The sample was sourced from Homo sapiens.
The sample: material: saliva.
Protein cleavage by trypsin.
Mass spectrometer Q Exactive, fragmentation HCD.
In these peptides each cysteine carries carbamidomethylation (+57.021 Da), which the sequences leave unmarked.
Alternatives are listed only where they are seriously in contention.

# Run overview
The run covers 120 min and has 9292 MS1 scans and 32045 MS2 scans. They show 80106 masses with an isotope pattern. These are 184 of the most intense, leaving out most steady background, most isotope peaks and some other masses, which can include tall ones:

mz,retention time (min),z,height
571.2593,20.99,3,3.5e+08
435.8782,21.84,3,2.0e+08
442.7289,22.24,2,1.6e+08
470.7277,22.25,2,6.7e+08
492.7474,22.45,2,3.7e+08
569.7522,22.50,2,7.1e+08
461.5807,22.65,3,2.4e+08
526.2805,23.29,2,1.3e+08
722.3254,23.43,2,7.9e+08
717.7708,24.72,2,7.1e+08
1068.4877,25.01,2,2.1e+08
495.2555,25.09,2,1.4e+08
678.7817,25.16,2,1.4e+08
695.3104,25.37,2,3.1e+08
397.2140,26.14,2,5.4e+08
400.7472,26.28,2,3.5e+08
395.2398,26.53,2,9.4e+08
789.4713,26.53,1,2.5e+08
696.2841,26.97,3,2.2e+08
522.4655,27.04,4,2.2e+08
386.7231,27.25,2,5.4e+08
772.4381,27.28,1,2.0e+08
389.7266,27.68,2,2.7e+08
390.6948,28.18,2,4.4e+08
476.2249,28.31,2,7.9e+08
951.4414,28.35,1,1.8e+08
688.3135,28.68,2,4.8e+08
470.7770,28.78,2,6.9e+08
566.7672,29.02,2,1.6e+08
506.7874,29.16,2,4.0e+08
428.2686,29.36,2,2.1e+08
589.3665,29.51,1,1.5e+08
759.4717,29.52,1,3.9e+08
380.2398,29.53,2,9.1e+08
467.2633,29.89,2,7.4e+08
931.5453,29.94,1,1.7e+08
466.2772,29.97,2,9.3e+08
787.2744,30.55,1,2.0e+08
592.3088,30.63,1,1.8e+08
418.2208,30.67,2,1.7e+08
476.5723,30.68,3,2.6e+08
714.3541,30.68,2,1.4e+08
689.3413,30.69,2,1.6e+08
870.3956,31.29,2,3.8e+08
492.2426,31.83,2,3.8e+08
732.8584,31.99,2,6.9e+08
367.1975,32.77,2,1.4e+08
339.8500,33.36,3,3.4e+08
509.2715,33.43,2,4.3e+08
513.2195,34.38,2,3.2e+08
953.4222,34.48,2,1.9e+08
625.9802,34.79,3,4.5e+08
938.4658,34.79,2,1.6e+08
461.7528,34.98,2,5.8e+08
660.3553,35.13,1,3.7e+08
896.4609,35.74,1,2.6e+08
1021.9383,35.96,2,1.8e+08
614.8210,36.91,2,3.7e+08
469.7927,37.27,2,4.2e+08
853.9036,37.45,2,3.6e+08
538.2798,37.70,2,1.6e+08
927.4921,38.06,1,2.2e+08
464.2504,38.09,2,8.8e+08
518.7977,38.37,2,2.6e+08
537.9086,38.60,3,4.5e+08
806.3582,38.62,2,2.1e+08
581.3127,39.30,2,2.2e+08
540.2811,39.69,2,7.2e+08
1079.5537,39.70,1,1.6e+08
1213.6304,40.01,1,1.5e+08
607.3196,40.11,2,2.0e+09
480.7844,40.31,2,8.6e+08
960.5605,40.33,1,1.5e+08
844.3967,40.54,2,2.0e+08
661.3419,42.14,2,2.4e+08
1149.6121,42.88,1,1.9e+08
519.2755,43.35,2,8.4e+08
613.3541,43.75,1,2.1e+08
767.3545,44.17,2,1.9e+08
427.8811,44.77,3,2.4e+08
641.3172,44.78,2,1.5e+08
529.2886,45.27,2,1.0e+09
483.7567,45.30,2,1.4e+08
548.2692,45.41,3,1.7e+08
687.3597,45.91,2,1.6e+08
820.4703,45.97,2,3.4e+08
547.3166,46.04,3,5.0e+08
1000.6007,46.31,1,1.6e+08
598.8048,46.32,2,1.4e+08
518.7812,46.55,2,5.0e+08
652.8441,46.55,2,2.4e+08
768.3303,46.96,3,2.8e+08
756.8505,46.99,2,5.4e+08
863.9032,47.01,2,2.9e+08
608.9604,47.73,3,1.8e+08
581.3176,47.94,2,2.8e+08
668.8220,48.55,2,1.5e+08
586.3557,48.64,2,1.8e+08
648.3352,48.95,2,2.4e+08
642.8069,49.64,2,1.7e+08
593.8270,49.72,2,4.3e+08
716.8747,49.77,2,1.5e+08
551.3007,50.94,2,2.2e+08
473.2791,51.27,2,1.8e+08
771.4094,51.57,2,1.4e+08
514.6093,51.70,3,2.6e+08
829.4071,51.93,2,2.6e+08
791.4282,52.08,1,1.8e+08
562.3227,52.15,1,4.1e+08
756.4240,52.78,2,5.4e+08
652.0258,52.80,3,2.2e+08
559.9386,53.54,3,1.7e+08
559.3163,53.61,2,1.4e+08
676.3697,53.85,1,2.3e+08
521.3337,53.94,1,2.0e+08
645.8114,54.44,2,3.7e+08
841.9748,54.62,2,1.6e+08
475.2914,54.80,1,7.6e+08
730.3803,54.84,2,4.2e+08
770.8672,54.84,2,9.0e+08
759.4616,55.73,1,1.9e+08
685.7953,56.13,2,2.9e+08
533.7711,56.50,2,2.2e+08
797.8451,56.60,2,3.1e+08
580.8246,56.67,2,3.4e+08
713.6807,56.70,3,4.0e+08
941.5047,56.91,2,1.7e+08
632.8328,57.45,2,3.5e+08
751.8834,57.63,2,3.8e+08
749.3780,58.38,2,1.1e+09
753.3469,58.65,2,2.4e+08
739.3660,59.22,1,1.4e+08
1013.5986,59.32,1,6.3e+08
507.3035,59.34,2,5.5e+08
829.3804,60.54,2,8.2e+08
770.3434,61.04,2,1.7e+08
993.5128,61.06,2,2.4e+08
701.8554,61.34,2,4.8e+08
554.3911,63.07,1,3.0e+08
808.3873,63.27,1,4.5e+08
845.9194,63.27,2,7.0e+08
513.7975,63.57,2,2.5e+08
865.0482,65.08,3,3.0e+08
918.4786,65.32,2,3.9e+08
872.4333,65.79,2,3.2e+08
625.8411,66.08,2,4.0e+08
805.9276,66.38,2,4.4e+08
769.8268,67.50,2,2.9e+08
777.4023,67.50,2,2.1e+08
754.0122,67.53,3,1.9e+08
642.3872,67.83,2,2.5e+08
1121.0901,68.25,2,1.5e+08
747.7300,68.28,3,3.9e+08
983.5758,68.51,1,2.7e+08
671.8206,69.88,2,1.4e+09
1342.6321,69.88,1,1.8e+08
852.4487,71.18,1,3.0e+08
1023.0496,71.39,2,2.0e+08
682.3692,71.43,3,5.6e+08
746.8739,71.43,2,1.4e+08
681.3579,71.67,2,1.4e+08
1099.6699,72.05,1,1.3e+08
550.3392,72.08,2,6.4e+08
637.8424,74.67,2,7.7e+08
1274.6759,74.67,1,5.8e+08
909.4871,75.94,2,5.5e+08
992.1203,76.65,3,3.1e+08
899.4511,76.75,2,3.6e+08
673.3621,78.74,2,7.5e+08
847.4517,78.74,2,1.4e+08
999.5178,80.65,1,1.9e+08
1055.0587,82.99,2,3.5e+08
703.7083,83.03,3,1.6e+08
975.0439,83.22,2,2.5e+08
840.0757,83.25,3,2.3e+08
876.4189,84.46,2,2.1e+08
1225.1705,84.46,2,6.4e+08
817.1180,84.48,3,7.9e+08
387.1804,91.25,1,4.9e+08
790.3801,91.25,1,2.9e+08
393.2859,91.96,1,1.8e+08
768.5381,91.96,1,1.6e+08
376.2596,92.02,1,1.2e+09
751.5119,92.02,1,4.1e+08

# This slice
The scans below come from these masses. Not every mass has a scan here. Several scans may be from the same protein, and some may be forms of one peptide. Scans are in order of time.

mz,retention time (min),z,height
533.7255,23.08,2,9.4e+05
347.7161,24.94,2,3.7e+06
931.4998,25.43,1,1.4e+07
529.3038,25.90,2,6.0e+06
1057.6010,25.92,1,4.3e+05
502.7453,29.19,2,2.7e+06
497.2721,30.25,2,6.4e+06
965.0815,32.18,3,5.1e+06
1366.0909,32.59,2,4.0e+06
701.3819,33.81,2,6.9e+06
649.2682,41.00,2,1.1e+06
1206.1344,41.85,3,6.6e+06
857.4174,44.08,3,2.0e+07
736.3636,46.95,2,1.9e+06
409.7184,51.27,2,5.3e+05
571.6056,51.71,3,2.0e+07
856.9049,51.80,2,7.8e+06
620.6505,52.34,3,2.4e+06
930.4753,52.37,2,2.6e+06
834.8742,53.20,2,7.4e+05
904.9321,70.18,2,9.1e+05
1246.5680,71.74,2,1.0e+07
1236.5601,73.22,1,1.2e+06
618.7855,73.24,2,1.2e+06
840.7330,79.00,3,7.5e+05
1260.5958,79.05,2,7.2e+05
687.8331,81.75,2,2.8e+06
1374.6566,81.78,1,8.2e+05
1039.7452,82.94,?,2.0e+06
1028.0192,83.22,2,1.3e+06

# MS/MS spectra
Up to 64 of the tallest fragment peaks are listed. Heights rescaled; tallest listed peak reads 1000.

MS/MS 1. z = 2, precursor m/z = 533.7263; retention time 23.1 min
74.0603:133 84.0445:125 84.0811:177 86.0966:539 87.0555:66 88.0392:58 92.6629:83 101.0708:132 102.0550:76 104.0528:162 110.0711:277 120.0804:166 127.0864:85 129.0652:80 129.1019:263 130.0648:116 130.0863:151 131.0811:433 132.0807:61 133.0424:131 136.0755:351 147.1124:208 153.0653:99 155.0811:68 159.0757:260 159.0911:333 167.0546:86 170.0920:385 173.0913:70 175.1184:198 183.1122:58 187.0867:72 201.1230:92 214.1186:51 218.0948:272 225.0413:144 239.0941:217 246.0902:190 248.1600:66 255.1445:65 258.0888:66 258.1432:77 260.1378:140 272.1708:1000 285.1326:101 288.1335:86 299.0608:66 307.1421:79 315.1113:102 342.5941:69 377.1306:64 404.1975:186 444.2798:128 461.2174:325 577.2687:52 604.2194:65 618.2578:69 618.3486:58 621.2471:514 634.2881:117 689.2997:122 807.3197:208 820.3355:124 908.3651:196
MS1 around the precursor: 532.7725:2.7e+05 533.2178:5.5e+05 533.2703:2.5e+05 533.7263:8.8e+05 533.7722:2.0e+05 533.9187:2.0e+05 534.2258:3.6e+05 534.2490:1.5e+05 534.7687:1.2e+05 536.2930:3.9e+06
Proposed peptides:
  SATWCGPCK, 99%
From: Thioredoxin (TXN, P10599)
Matched peaks: 74.0603: imm. T; 84.0811: imm. K-17; 129.1019: y1-18; 130.0863: y1-17; 131.0811: a2; 133.0424: imm. C(cam); 147.1124: y1; 159.0757: b2; 159.0911: imm. W; 307.1421: y2; 315.1113: internal CGP; 404.1975: y3; 461.2174: y4; 604.2194: y5-17; 621.2471: y5; 807.3197: y6; 908.3651: y7

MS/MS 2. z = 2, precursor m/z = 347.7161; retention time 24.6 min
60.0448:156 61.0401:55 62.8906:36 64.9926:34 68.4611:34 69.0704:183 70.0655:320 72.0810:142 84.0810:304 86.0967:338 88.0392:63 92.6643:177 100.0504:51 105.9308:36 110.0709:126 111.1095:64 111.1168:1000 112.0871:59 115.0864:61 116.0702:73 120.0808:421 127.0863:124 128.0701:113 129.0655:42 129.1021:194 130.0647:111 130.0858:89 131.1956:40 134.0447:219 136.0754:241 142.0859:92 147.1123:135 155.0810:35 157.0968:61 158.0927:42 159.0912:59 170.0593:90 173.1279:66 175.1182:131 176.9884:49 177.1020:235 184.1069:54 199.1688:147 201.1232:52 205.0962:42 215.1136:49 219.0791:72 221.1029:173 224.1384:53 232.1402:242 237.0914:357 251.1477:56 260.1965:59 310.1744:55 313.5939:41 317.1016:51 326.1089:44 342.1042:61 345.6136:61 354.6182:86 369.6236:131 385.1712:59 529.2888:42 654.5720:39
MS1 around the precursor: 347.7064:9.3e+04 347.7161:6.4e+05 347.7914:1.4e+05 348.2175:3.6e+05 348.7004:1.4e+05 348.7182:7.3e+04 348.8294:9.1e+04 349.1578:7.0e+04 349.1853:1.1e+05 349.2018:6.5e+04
Proposed peptides: unassigned

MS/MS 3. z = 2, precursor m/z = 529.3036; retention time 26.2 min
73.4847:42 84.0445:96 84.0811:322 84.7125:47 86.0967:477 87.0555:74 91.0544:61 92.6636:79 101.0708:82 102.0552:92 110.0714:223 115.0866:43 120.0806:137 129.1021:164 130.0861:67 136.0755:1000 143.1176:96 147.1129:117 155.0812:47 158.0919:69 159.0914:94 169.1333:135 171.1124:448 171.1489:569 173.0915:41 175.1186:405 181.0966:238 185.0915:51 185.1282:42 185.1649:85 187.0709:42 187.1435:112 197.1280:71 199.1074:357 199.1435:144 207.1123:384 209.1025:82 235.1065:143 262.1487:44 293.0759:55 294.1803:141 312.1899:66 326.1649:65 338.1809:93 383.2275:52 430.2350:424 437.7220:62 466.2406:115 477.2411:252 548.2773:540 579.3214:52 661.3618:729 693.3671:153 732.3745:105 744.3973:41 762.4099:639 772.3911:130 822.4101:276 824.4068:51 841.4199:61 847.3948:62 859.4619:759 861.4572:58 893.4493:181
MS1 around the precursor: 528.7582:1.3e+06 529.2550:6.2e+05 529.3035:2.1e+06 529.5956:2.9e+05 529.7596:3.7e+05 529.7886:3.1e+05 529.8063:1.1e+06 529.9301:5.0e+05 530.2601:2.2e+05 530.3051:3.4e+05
Proposed peptides:
  VVPTLASQSR, 99%
From: IgGFc-binding protein (FCGBP, Q9Y6R7)
Matched peaks: 84.0445: imm. Q-17; 86.0967: imm. L/I; 101.0708: imm. Q; 158.0919: y1-17; 169.1333: internal VP-28; 171.1124: internal PT-28; 171.1489: a2; 175.1186: y1; 181.0966: internal PT-18; 185.1282: internal LA; 197.1280: internal VP; 199.1074: internal PT; 199.1435: b2; 262.1487: y2; 294.1803: internal PTL-18; 312.1899: internal PTL; 383.2275: internal PTLA; 430.2350: y8^2; 477.2411: y4; 548.2773: y5; 661.3618: y6; 744.3973: y7-18; 762.4099: y7; 859.4619: y8

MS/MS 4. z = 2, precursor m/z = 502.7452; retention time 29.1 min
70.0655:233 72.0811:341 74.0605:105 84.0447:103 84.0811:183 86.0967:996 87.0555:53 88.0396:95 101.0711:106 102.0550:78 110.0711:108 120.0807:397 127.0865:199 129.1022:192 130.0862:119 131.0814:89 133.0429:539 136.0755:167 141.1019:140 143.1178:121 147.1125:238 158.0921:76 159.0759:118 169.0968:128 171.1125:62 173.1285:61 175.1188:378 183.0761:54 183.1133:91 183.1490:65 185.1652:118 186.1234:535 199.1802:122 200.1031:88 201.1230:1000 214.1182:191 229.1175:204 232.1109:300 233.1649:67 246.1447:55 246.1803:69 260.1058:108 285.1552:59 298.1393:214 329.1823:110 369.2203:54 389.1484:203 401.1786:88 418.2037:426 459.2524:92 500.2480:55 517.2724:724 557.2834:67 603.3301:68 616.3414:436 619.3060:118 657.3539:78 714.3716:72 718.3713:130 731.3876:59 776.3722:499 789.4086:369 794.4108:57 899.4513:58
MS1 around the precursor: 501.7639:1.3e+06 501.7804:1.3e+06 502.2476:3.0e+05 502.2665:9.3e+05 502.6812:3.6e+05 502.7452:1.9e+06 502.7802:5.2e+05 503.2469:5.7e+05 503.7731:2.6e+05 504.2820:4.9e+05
Proposed peptides:
  DLCVVGGER, 99%
From: IgGFc-binding protein (FCGBP, Q9Y6R7)
Matched peaks: 72.0811: imm. V; 84.0447: imm. E-18; 86.0967: imm. L/I; 88.0396: a1; 102.0550: imm. E; 133.0429: imm. C(cam); 158.0921: y1-17; 175.1188: y1; 201.1230: a2; 214.1182: internal VGG; 229.1175: b2; 232.1109: internal CV-28; 260.1058: internal CV; 389.1484: b3; 401.1786: y4-17; 418.2037: y4; 500.2480: y5-17; 517.2724: y5; 616.3414: y6; 776.3722: y7

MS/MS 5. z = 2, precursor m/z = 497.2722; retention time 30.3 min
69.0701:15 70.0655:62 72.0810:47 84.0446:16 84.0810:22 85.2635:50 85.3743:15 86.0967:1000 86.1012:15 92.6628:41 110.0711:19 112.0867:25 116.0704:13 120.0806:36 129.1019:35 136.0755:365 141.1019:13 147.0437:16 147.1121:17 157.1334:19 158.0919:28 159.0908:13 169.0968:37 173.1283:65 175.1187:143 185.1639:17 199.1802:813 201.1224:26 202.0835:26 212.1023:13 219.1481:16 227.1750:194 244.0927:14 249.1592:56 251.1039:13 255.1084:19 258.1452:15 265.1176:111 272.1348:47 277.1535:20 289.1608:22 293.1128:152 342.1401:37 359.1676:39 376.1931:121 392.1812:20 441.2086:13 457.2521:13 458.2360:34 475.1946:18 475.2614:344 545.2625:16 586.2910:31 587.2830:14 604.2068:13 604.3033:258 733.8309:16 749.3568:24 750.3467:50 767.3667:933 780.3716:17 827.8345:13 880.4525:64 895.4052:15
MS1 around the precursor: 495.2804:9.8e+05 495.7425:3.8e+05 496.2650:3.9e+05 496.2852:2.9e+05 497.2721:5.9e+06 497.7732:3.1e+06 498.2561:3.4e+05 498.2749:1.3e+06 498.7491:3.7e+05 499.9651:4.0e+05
Proposed peptides:
  LIYEVSNR, 99%
From: Immunoglobulin kappa variable 2D-29 (IGKV2D-29, A0A075B6S2) (or a close relative)
Matched peaks: 72.0810: imm. V; 84.0446: imm. E-18; 86.0967: imm. L/I; 112.0867: imm. R-17; 136.0755: imm. Y; 158.0919: y1-17; 175.1187: y1; 199.1802: a2; 202.0835: internal SN; 227.1750: b2; 249.1592: internal IY-28; 265.1176: internal YE-28; 272.1348: y2-17; 277.1535: internal IY; 289.1608: y2; 293.1128: internal YE; 359.1676: y3-17; 376.1931: y3; 392.1812: internal YEV; 457.2521: y4-18; 458.2360: y4-17; 475.2614: y4; 586.2910: y5-18; 587.2830: y5-17; 604.3033: y5; 749.3568: y6-18; 750.3467: y6-17; 767.3667: y6; 880.4525: y7

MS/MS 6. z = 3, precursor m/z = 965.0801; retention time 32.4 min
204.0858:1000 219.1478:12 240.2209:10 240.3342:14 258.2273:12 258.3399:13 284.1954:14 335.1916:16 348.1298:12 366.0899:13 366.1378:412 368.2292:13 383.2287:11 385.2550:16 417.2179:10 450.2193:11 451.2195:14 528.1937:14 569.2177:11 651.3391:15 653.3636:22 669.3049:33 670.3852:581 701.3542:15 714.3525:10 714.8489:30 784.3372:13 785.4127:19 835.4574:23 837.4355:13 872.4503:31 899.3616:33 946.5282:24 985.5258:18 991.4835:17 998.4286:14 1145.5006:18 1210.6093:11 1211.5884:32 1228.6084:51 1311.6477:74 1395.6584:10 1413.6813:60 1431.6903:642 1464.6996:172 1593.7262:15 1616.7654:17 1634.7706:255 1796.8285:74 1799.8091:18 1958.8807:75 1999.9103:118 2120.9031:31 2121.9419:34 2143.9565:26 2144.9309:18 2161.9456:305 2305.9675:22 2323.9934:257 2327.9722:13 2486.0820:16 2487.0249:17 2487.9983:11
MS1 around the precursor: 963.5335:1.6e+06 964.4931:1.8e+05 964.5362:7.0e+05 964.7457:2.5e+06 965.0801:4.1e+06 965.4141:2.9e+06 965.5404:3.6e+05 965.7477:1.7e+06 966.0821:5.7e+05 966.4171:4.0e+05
Proposed peptides:
  EN[Glycan:HexNAc5Hex4]ISDPTSPLR as its M+1 isotope, 90%
From: Immunoglobulin J chain (JCHAIN, P01591)
Matched peaks: 204.0858: HexNAc oxonium; 366.1378: HexHexNAc oxonium; 368.2292: y3-17; 385.2550: y3; 528.1937: Hex2HexNAc oxonium; 653.3636: y6-17; 670.3852: y6; 785.4127: y7; 872.4503: y8; 985.5258: y9; 1228.6084: Y0; 1431.6903: Y1; 1634.7706: Y2; 1796.8285: Y3; 1958.8807: Y4

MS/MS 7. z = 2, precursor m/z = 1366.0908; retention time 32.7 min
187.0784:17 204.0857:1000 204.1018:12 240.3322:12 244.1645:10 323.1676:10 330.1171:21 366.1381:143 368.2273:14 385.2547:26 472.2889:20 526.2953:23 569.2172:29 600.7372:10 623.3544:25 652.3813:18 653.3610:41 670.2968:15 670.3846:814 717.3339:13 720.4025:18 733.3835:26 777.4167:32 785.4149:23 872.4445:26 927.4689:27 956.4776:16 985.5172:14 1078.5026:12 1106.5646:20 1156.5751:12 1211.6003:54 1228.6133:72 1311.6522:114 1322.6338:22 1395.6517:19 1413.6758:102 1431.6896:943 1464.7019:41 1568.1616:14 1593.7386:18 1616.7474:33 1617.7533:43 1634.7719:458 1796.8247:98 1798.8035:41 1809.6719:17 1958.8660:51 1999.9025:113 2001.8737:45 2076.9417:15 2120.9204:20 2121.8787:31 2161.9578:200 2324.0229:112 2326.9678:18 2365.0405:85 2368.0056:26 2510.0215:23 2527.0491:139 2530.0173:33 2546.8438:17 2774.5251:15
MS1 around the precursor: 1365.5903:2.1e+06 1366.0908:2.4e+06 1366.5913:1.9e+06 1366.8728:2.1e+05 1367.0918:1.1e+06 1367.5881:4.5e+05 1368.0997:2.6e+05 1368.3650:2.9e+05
Proposed peptides:
  EN[Glycan:HexNAc5Hex3]ISDPTSPLR as its M+1 isotope, 90%
From: Immunoglobulin J chain (JCHAIN, P01591)
Matched peaks: 204.0857: HexNAc oxonium; 366.1381: HexHexNAc oxonium; 368.2273: y3-17; 385.2547: y3; 472.2889: y4; 652.3813: y6-18; 653.3610: y6-17; 670.3846: y6; 785.4149: y7; 872.4445: y8; 985.5172: y9; 1228.6133: Y0; 1431.6896: Y1; 1634.7719: Y2; 1796.8247: Y3; 1958.8660: Y4; 2120.9204: Y5

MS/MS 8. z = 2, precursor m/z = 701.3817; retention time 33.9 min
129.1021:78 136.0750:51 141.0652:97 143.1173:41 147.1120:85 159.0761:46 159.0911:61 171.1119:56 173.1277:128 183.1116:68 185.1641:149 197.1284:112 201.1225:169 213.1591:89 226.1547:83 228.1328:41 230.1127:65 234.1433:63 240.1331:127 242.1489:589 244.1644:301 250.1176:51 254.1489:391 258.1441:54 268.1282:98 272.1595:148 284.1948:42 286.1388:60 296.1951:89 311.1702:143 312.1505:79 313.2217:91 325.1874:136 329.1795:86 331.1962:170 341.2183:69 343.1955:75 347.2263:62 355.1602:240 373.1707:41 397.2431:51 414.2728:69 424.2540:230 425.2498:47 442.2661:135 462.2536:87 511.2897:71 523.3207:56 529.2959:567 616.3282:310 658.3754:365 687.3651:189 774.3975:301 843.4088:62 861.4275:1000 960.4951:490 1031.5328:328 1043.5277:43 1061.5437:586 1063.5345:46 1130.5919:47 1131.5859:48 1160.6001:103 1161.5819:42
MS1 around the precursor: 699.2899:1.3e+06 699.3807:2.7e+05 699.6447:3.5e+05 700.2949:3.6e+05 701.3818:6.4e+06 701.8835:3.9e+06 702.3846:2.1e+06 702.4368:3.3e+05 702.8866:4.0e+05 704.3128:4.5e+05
Proposed peptides:
  KLEAVQ[Deamidated]QELQSK, 15%
  KLEAQ[Deamidated]VQELQSK, 10%
  KLEAQVQ[Deamidated]ELQSK, 10%
  KLEAQVQELQ[Deamidated]SK, 5%
Matched peaks (top candidate): 129.1021: y1-18; 147.1120: y1; 234.1433: y2; 311.1702: internal LQS-18; 329.1795: internal LQS; 414.2728: a4; 424.2540: b4-18; 442.2661: b4; 523.3207: b5-18; 843.4088: y7-18; 861.4275: y7; 960.4951: y8; 1031.5328: y9

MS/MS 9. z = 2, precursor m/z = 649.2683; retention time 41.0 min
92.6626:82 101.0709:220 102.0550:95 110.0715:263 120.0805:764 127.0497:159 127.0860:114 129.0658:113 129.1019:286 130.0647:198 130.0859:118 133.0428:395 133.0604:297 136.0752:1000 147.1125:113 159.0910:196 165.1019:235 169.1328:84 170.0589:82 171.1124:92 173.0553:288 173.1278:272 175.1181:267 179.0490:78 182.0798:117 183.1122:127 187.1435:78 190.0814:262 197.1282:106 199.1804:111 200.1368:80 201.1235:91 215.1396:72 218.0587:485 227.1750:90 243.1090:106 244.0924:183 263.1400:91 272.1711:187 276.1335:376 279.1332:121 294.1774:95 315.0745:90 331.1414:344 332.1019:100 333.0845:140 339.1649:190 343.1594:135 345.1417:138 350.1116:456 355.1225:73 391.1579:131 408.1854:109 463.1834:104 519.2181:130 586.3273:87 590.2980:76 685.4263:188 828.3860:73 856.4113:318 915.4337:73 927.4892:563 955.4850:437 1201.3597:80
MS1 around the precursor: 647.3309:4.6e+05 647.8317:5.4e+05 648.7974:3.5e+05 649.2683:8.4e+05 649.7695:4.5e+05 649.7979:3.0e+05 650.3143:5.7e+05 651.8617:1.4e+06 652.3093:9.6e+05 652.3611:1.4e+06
Proposed peptides:
  FQDQVCGLCGN, 99%
From: IgGFc-binding protein (FCGBP, Q9Y6R7)
Matched peaks: 101.0709: imm. Q; 120.0805: imm. F; 133.0428: imm. C(cam); 133.0604: y1; 173.0553: y2-17; 190.0814: y2; 276.1335: b2; 331.1414: internal CGL; 332.1019: y3-18; 333.0845: y3-17; 343.1594: internal DQV; 350.1116: y3; 391.1579: b3; 519.2181: b4

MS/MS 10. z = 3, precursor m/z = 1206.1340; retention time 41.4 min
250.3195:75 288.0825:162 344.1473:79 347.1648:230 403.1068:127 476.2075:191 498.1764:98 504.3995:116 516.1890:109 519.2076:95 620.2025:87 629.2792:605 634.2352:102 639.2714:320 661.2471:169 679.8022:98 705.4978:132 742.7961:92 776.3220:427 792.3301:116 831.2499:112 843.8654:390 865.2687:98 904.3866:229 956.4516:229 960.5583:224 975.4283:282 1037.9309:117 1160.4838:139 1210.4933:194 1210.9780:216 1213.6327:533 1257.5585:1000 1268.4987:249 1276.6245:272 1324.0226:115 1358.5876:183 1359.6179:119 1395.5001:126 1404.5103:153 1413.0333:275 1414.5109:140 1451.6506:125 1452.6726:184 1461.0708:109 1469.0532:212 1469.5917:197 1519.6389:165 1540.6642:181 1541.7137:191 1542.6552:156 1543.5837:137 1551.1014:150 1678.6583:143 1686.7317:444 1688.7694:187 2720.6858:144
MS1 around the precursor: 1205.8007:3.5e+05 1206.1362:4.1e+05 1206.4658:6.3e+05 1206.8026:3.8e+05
Proposed peptides:
  LDDGDYLCEDGCQ[Deamidated]NNCPACTPGQAQHYEGDR, 45%
  LDDGDYLCEDGCQNNCPACTPGQAQHYEGDR as its M+1 isotope, 20%
  LDDGDYLCEDGCQN[Deamidated]NCPACTPGQAQHYEGDR, 20%
  LDDGDYLCEDGCQNN[Deamidated]CPACTPGQAQHYEGDR, 15%
From: IgGFc-binding protein (FCGBP, Q9Y6R7)
Matched peaks (top candidate): 288.0825: internal DDG; 344.1473: b3; 347.1648: y3; 403.1068: internal DDGD; 476.2075: y4; 498.1764: b5-18; 516.1890: b5; 629.2792: y11^2; 639.2714: y5; 661.2471: b6-18; 679.8022: y12^2; 776.3220: y6; 792.3301: b7; 843.8654: y15^2; 904.3866: y7; 975.4283: y8; 1037.9309: y18^2; 1210.9780: y21^2; 1257.5585: y11; 1268.4987: y22^2; 1324.0226: y23-18^2; 1358.5876: y12; 1395.5001: b12-18; 1404.5103: y24-17^2; 1413.0333: y24^2; 1461.0708: y25-17^2; 1469.5917: y25^2; 1551.1014: y26^2; 1686.7317: y15

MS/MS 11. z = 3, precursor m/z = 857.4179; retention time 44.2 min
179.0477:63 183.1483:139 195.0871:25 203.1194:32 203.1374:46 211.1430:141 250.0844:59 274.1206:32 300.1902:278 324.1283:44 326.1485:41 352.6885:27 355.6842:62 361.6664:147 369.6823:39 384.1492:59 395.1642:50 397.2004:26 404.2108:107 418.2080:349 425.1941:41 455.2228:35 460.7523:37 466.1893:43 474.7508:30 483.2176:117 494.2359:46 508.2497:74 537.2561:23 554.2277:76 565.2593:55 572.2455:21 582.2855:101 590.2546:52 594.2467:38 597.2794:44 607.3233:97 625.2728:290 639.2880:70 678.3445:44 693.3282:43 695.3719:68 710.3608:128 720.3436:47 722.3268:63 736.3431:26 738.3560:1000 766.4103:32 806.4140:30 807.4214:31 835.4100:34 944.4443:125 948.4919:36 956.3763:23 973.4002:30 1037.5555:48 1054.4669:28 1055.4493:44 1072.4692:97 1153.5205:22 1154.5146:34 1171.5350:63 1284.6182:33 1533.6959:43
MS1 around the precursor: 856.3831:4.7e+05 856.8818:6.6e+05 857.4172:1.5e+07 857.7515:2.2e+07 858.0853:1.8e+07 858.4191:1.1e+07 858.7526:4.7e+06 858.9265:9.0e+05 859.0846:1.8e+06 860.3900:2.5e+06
Proposed peptides:
  ALIQTCLNSPDSPPRSDPTTDQR as its M+1 isotope, 30%
From: Serum response factor (SRF, P11831), if the peptide is right
Matched peaks: 418.2080: y3; 736.3431: y13^2; 1072.4692: y19^2

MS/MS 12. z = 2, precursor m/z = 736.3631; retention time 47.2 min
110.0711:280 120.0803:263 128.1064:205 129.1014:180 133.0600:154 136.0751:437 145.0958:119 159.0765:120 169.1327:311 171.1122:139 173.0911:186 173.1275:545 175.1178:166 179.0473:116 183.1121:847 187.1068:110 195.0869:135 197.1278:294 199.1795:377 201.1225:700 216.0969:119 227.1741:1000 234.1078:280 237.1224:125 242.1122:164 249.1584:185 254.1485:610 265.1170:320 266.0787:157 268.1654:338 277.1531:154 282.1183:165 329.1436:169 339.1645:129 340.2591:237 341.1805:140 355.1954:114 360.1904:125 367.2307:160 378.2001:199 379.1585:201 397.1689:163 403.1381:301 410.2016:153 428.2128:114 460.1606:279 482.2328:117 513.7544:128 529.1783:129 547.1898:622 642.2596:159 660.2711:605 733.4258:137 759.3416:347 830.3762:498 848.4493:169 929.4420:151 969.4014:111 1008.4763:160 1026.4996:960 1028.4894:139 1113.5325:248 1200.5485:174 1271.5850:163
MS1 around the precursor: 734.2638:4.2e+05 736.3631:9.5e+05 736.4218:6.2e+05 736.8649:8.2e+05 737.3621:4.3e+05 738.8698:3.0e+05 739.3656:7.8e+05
Proposed peptides:
  VTASSPVAVLSGHSC, 99%
From: IgGFc-binding protein (FCGBP, Q9Y6R7)
Matched peaks: 110.0711: imm. H; 145.0958: internal TA-28; 159.0765: internal AS; 169.1327: internal PV-28; 171.1122: internal VA; 173.0911: internal TA; 173.1275: a2; 179.0473: y1; 183.1121: b2-18; 195.0869: internal GH; 197.1278: internal PV; 201.1225: b2; 254.1485: b3-18; 266.0787: y2; 268.1654: internal PVA; 282.1183: internal SGH; 341.1805: b4-18; 355.1954: internal SPVA; 367.2307: internal PVAV; 403.1381: y3; 428.2128: b5-18; 460.1606: y4; 513.7544: y10^2; 529.1783: y5-18; 547.1898: y5; 642.2596: y6-18; 660.2711: y6; 759.3416: y7; 830.3762: y8; 929.4420: y9; 1008.4763: y10-18; 1026.4996: y10; 1113.5325: y11; 1200.5485: y12; 1271.5850: y13

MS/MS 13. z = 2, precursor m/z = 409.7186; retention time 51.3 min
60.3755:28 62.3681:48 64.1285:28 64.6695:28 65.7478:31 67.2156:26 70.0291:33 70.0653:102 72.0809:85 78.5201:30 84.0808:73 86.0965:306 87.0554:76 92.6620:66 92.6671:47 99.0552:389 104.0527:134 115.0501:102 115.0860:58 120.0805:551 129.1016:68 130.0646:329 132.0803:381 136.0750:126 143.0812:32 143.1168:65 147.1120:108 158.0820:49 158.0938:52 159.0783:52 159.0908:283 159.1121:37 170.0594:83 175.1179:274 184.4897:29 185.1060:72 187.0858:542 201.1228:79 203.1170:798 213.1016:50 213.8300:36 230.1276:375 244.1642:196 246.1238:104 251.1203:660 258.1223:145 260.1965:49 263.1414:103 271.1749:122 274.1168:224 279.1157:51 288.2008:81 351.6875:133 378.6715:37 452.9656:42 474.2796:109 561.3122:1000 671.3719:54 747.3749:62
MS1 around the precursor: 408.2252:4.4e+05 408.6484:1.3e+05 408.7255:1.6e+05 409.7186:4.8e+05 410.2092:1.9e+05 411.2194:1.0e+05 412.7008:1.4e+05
Proposed peptides:
  WASKNGR, 85%
From: CDK5 regulatory subunit-associated protein 2 (CDK5RAP2, Q96SN8)
Matched peaks: 84.0808: imm. K-17; 87.0554: imm. N; 158.0938: y1-17; 159.0908: imm. W; 175.1179: y1; 230.1276: a2; 258.1223: b2; 474.2796: y4; 561.3122: y5

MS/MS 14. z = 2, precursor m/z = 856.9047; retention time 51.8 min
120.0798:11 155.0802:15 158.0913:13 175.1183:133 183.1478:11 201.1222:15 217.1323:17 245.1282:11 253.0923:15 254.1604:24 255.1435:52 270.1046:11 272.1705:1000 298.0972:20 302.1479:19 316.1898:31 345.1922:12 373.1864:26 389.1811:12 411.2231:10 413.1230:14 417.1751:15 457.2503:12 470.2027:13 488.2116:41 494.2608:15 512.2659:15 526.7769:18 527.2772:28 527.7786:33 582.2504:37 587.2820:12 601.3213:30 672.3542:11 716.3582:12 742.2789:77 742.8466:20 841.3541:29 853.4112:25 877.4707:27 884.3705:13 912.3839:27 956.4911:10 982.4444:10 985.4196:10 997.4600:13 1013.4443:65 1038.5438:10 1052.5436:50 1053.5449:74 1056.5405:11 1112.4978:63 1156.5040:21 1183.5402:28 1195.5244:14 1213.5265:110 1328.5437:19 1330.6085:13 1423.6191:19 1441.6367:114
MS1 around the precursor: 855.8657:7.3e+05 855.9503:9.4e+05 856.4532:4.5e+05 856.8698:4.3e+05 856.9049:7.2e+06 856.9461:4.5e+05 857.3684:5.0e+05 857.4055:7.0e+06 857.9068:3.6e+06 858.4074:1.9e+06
Proposed peptides:
  LDGPFAVCHDTLDPR, 99%
From: IgGFc-binding protein (FCGBP, Q9Y6R7)
Matched peaks: 120.0798: imm. F; 155.0802: internal GP; 158.0913: y1-17; 175.1183: y1; 201.1222: a2; 217.1323: internal PF-28; 245.1282: internal PF; 253.0923: internal HD; 254.1604: y2-18; 255.1435: y2-17; 272.1705: y2; 298.0972: internal CH; 302.1479: internal GPF; 373.1864: internal GPFA; 413.1230: internal CHD; 417.1751: internal DGPF; 601.3213: y5; 716.3582: y6; 742.8466: y13^2; 853.4112: y7; 997.4600: b9; 1013.4443: y8; 1183.5402: y10; 1195.5244: b11-18; 1213.5265: b11; 1330.6085: y11; 1423.6191: b13-18; 1441.6367: b13

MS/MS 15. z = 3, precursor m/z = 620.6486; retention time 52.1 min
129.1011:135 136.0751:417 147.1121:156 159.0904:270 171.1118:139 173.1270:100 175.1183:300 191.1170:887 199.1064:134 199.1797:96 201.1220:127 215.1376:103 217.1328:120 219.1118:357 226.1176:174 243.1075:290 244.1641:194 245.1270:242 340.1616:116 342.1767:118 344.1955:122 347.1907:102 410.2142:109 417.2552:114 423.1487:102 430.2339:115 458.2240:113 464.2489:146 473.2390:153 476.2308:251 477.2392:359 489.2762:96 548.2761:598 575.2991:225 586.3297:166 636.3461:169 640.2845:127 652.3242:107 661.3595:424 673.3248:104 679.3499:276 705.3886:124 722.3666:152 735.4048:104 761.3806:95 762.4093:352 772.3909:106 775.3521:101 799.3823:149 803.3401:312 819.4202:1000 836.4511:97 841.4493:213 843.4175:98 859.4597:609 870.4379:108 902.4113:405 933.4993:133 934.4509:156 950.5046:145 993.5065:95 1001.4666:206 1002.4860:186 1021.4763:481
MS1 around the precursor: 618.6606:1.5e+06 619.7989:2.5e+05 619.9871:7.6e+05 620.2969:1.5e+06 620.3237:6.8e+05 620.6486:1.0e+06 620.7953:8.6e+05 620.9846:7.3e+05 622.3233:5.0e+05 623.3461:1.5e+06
Against scan 3, this peptide measures about 802.33 Da heavier. The peaks in common include scan 3's y1, y4, y5, y6, y7, y8 and y8^2.
Proposed peptides:
  SAWGTHYVVPTLASQSR, 99%
From: IgGFc-binding protein (FCGBP, Q9Y6R7)
Matched peaks: 136.0751: imm. Y; 159.0904: imm. W; 175.1183: y1; 430.2339: y8^2; 477.2392: y4; 548.2761: y5; 640.2845: b6; 661.3595: y6; 762.4093: y7; 775.3521: a7; 803.3401: b7; 841.4493: y8-18; 843.4175: b16^2; 859.4597: y8; 902.4113: b8

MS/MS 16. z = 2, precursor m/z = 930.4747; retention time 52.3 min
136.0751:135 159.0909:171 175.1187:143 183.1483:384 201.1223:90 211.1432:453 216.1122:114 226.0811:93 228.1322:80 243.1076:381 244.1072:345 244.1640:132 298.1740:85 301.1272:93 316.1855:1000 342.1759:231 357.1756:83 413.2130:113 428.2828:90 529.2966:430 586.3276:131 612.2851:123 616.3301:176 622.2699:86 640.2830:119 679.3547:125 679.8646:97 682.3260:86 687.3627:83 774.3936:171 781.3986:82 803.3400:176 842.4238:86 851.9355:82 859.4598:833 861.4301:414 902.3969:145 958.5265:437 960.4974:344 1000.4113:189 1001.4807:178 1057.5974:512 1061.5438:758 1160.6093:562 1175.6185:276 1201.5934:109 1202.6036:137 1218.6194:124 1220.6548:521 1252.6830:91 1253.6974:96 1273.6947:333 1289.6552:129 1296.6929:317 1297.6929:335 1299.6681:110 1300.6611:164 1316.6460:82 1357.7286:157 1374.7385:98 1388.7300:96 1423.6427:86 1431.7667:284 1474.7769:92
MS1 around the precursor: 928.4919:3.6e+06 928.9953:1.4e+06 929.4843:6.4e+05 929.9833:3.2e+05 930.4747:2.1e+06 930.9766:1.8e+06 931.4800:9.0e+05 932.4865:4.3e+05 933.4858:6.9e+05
The same neutral mass as scan 15, at another charge and at about the same time. The peaks in common include scan 15's b6, b7, y1 and y8.
Proposed peptides:
  SAWGTHYVVPTLASQSR, 90%
From: IgGFc-binding protein (FCGBP, Q9Y6R7)
Matched peaks: 136.0751: imm. Y; 159.0909: imm. W; 175.1187: y1; 298.1740: internal VPT; 529.2966: y10^2; 612.2851: a6; 622.2699: b6-18; 640.2830: b6; 679.3547: y12^2; 803.3400: b7; 842.4238: y8-17; 859.4598: y8; 958.5265: y9; 1001.4807: b9; 1057.5974: y10; 1220.6548: y11; 1357.7286: y12

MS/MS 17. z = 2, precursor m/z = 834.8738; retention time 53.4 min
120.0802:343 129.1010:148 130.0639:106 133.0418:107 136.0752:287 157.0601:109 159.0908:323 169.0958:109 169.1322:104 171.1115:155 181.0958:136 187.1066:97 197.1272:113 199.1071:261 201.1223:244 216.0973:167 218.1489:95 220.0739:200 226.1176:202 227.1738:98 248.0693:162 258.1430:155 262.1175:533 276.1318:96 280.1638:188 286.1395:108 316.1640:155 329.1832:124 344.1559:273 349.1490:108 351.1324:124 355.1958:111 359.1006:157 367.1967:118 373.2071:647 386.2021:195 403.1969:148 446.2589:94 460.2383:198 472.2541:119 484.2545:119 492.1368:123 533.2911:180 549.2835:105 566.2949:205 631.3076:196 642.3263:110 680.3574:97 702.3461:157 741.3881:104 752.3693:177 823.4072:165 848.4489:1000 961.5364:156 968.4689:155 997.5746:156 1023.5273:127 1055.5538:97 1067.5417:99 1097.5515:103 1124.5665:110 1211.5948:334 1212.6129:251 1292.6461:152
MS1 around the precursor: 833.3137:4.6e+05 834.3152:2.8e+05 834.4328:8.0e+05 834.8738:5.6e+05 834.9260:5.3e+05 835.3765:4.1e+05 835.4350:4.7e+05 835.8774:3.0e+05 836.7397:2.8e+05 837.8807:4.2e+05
Proposed peptides:
  CSEDDTLPAFSVEAK, 99%
From: IgGFc-binding protein (FCGBP, Q9Y6R7)
Matched peaks: 120.0802: imm. F; 129.1010: y1-18; 133.0418: a1; 201.1223: y2-17; 218.1489: y2; 220.0739: a2; 248.0693: b2; 316.1640: internal PAF; 329.1832: y3-18; 359.1006: b3-18; 367.1967: y7-18^2; 403.1969: internal PAFS; 446.2589: y4; 492.1368: b4; 533.2911: y5; 631.3076: internal PAFSVE; 680.3574: y6; 848.4489: y8; 961.5364: y9

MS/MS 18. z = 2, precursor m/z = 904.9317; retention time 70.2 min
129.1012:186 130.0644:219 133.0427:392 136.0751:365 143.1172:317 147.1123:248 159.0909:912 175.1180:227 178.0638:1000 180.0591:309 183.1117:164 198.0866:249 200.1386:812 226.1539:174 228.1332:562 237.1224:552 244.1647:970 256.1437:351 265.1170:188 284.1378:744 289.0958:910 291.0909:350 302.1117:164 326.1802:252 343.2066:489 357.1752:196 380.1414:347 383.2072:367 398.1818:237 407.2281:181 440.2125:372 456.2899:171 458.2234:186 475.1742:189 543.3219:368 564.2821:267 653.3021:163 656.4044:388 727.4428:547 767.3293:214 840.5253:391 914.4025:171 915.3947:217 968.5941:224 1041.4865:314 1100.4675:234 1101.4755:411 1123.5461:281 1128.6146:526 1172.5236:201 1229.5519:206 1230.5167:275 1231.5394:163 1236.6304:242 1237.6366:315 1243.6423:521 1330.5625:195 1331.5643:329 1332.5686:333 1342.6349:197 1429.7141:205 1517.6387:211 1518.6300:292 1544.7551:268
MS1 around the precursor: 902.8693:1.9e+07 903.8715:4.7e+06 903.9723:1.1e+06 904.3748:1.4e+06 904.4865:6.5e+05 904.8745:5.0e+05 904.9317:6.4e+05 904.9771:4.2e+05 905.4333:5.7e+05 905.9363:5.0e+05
Proposed peptides:
  TYDWDCQLALSLPAR, 99%
From: IgGFc-binding protein (FCGBP, Q9Y6R7)
Matched peaks: 133.0427: imm. C(cam); 136.0751: imm. Y; 159.0909: imm. W; 175.1180: y1; 237.1224: a2; 265.1170: b2; 326.1802: y3-17; 343.2066: y3; 380.1414: b3; 456.2899: y4; 543.3219: y5; 656.4044: y6; 727.4428: y7; 840.5253: y8; 1128.6146: y10; 1243.6423: y11; 1429.7141: y12; 1544.7551: y13

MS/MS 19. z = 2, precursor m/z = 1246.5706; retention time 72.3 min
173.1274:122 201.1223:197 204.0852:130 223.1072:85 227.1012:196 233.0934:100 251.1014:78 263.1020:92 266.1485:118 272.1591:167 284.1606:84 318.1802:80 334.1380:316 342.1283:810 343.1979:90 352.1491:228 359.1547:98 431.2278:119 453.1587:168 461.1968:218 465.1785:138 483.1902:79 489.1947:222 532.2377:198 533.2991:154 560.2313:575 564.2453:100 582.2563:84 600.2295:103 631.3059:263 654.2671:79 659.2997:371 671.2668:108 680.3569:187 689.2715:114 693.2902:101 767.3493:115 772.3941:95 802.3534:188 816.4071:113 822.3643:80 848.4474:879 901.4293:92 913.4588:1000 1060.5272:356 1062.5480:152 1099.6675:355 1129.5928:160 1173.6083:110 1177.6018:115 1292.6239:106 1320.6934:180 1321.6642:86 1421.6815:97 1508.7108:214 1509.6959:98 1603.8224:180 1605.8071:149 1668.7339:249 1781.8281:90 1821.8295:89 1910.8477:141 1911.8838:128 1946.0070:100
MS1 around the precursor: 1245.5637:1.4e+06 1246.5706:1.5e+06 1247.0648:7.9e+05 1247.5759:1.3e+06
Relative to scan 17, the neutral mass is about 823.39 Da heavier. Recurring here: that scan's y5, y6 and y8.
Proposed peptides:
  SYTMVELCSEDDTLPAFSVEAK, 99%
From: IgGFc-binding protein (FCGBP, Q9Y6R7)
Matched peaks: 201.1223: y2-17; 223.1072: a2; 233.0934: b2-18; 251.1014: b2; 334.1380: b3-18; 352.1491: b3; 465.1785: b4-18; 483.1902: b4; 533.2991: y5; 564.2453: b5-18; 582.2563: b5; 631.3059: internal PAFSVE; 680.3569: y6; 693.2902: b6-18; 848.4474: y8; 1177.6018: y11; 1292.6239: y12; 1421.6815: y13; 1508.7108: y14; 1668.7339: y15; 1781.8281: y16; 1910.8477: y17

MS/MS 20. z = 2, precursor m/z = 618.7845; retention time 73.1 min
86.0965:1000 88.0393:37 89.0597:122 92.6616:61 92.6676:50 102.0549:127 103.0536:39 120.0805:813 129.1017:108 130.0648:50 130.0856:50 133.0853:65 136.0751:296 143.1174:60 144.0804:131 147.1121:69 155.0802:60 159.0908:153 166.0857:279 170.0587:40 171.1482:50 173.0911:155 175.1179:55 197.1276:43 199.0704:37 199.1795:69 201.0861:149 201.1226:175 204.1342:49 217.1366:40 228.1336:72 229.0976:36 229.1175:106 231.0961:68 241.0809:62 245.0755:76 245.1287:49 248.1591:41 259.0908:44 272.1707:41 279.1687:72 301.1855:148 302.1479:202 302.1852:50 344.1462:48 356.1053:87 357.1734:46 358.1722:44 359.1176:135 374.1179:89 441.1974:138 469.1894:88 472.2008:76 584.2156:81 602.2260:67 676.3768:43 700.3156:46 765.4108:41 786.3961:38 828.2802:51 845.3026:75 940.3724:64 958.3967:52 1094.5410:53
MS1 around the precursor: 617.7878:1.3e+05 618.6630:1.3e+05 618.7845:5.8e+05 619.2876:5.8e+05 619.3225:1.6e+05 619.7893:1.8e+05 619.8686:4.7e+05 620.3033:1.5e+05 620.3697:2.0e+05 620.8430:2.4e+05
Proposed peptides:
  EEDIDENLLF, 99%
From: SPARC-like protein 1 (SPARCL1, Q14515)
Matched peaks: 86.0965: imm. L/I; 88.0393: imm. D; 102.0549: a1; 120.0805: imm. F; 166.0857: y1; 201.1226: internal DI-28; 228.1336: internal NL; 229.1175: internal DI; 231.0961: a2; 241.0809: b2-18; 245.0755: internal ED; 259.0908: b2; 279.1687: y2; 344.1462: internal DID; 356.1053: b3-18; 357.1734: internal ENL; 359.1176: internal DEN; 374.1179: b3; 469.1894: b4-18; 472.2008: internal IDEN; 584.2156: b5-18; 602.2260: b5; 828.2802: b7-17; 845.3026: b7; 940.3724: b8-18; 958.3967: b8

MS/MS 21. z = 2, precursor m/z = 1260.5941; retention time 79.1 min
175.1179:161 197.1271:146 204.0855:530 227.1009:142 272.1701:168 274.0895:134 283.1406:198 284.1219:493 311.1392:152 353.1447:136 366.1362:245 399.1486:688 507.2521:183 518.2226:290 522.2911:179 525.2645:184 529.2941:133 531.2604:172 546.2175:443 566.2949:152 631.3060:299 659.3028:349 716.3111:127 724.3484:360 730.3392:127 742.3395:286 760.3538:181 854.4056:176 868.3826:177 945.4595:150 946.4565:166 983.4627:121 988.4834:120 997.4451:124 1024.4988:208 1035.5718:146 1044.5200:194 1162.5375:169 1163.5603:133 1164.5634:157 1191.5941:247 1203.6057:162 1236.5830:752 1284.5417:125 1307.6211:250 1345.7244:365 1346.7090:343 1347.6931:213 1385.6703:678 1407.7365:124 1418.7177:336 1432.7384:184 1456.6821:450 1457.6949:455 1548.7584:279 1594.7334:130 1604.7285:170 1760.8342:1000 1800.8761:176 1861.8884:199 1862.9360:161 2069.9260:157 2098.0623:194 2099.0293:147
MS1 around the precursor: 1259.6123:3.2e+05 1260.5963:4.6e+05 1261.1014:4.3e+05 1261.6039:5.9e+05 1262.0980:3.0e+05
Proposed peptides:
  PADDFLTPDGALAPDAVEFASSWK, 90%
From: IgGFc-binding protein (FCGBP, Q9Y6R7)
Matched peaks: 284.1219: b3; 399.1486: b4; 507.2521: y4; 518.2226: a5; 525.2645: internal PDGALA; 546.2175: b5; 631.3060: a6; 659.3028: b6; 742.3395: b7-18; 760.3538: b7; 854.4056: y7; 1024.4988: y9; 1236.5830: y11; 1307.6211: y12; 1548.7584: y15; 1760.8342: y17; 1861.8884: y18

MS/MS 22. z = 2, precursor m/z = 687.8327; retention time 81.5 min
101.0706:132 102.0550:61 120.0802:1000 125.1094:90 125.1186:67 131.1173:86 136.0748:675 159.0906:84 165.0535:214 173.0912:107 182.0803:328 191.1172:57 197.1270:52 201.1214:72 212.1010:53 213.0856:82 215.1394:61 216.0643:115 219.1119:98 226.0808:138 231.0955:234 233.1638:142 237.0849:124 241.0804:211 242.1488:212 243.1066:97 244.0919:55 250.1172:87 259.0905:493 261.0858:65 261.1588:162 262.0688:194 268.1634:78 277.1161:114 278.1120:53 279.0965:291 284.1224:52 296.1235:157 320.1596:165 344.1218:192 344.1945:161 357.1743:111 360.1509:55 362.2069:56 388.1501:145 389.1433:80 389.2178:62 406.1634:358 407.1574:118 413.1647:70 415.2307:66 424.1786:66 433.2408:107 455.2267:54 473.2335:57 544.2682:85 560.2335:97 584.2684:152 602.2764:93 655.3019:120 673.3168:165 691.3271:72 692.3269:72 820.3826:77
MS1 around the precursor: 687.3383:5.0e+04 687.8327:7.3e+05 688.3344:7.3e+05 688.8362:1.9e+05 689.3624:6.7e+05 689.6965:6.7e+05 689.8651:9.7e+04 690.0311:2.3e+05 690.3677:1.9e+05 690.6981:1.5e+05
Proposed peptides:
  EEFLTAFLQNY, 99%
From: IgGFc-binding protein (FCGBP, Q9Y6R7)
Matched peaks: 101.0706: imm. Q; 102.0550: a1; 120.0802: imm. F; 136.0748: imm. Y; 173.0912: internal TA; 182.0803: y1; 191.1172: internal AF-28; 197.1270: internal LT-18; 215.1394: internal LT; 219.1119: internal AF; 231.0955: a2; 233.1638: internal FL-28; 241.0804: b2-18; 242.1488: internal LQ; 243.1066: internal QN; 259.0905: b2; 261.1588: internal FL; 277.1161: internal EF; 278.1120: y2-18; 279.0965: y2-17; 296.1235: y2; 320.1596: internal TAF; 344.1945: internal FLT-18; 362.2069: internal FLT; 388.1501: b3-18; 389.2178: internal FLQ; 406.1634: b3; 407.1574: y3-17; 424.1786: y3; 433.2408: internal FLTA; 602.2764: b5-18; 673.3168: b6-18; 691.3271: b6; 820.3826: b7-18

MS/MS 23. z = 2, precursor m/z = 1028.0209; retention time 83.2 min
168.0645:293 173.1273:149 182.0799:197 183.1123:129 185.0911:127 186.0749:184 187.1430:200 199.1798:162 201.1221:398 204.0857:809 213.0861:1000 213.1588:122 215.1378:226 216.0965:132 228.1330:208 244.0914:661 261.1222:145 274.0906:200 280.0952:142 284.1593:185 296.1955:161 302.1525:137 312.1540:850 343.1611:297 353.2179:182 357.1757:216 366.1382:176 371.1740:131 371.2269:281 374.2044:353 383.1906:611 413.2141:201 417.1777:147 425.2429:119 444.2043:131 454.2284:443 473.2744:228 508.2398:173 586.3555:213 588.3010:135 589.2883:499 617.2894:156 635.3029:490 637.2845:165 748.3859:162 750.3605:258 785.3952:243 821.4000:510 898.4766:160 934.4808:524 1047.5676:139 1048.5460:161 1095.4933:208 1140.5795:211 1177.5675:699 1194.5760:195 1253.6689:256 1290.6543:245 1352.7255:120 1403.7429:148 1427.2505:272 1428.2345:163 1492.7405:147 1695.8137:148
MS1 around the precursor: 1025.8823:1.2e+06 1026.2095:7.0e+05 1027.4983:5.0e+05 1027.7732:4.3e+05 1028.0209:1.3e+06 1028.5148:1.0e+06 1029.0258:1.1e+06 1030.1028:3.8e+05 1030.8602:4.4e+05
Proposed peptides:
  NEVTYDPYLVLIPDVAAY, 90%
From: IgGFc-binding protein (FCGBP, Q9Y6R7)
Matched peaks: 182.0799: y1; 216.0965: a2; 244.0914: b2; 343.1611: b3; 444.2043: b4; 617.2894: y6-18; 635.3029: y6; 748.3859: y7; 1095.4933: b9; 1194.5760: b10

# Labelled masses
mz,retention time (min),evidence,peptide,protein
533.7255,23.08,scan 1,SATWCGPCK,TXN
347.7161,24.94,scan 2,no label,-
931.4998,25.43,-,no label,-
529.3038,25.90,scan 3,VVPTLASQSR,FCGBP
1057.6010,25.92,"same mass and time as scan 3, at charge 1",VVPTLASQSR,FCGBP
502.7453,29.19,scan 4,DLCVVGGER,FCGBP
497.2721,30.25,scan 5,LIYEVSNR,IGKV2D-29 (or a close relative)
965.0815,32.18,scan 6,EN[Glycan:HexNAc5Hex4]ISDPTSPLR as its M+1 isotope,JCHAIN
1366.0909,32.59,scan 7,EN[Glycan:HexNAc5Hex3]ISDPTSPLR as its M+1 isotope,JCHAIN
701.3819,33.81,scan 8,KLEAVQ[Deamidated]QELQSK (only a guess),-
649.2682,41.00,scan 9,FQDQVCGLCGN,FCGBP
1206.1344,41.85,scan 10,LDDGDYLCEDGCQ[Deamidated]NNCPACTPGQAQHYEGDR (modification uncertain),FCGBP
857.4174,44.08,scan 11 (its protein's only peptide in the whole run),ALIQTCLNSPDSPPRSDPTTDQR as its M+1 isotope (only a guess),"SRF, if the peptide is right (rests on one peptide)"
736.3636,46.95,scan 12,VTASSPVAVLSGHSC,FCGBP
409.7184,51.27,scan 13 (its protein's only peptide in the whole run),WASKNGR,CDK5RAP2 (rests on one peptide)
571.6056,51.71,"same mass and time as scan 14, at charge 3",LDGPFAVCHDTLDPR,FCGBP
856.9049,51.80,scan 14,LDGPFAVCHDTLDPR,FCGBP
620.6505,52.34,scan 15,SAWGTHYVVPTLASQSR,FCGBP
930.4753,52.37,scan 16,SAWGTHYVVPTLASQSR,FCGBP
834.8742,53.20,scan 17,CSEDDTLPAFSVEAK,FCGBP
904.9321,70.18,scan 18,TYDWDCQLALSLPAR,FCGBP
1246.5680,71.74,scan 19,SYTMVELCSEDDTLPAFSVEAK,FCGBP
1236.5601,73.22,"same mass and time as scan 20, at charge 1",EEDIDENLLF,SPARCL1
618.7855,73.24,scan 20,EEDIDENLLF,SPARCL1
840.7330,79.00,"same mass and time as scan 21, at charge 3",PADDFLTPDGALAPDAVEFASSWK,FCGBP
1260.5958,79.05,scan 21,PADDFLTPDGALAPDAVEFASSWK,FCGBP
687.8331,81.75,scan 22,EEFLTAFLQNY,FCGBP
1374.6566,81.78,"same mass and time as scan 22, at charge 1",EEFLTAFLQNY,FCGBP
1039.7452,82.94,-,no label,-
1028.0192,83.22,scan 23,NEVTYDPYLVLIPDVAAY,FCGBP

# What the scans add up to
- Scans 3, 4, 9, 10, 12, 14, 15, 16, 17, 18, 19, 21, 22 and 23: 13 peptides of IgGFc-binding protein (FCGBP, Q9Y6R7). These scans cover residues 34-44, 214-228, 246-262, 325-342, 495-516, 588-613, 618-672, 680-694 and 703-711 of its 5405 residues.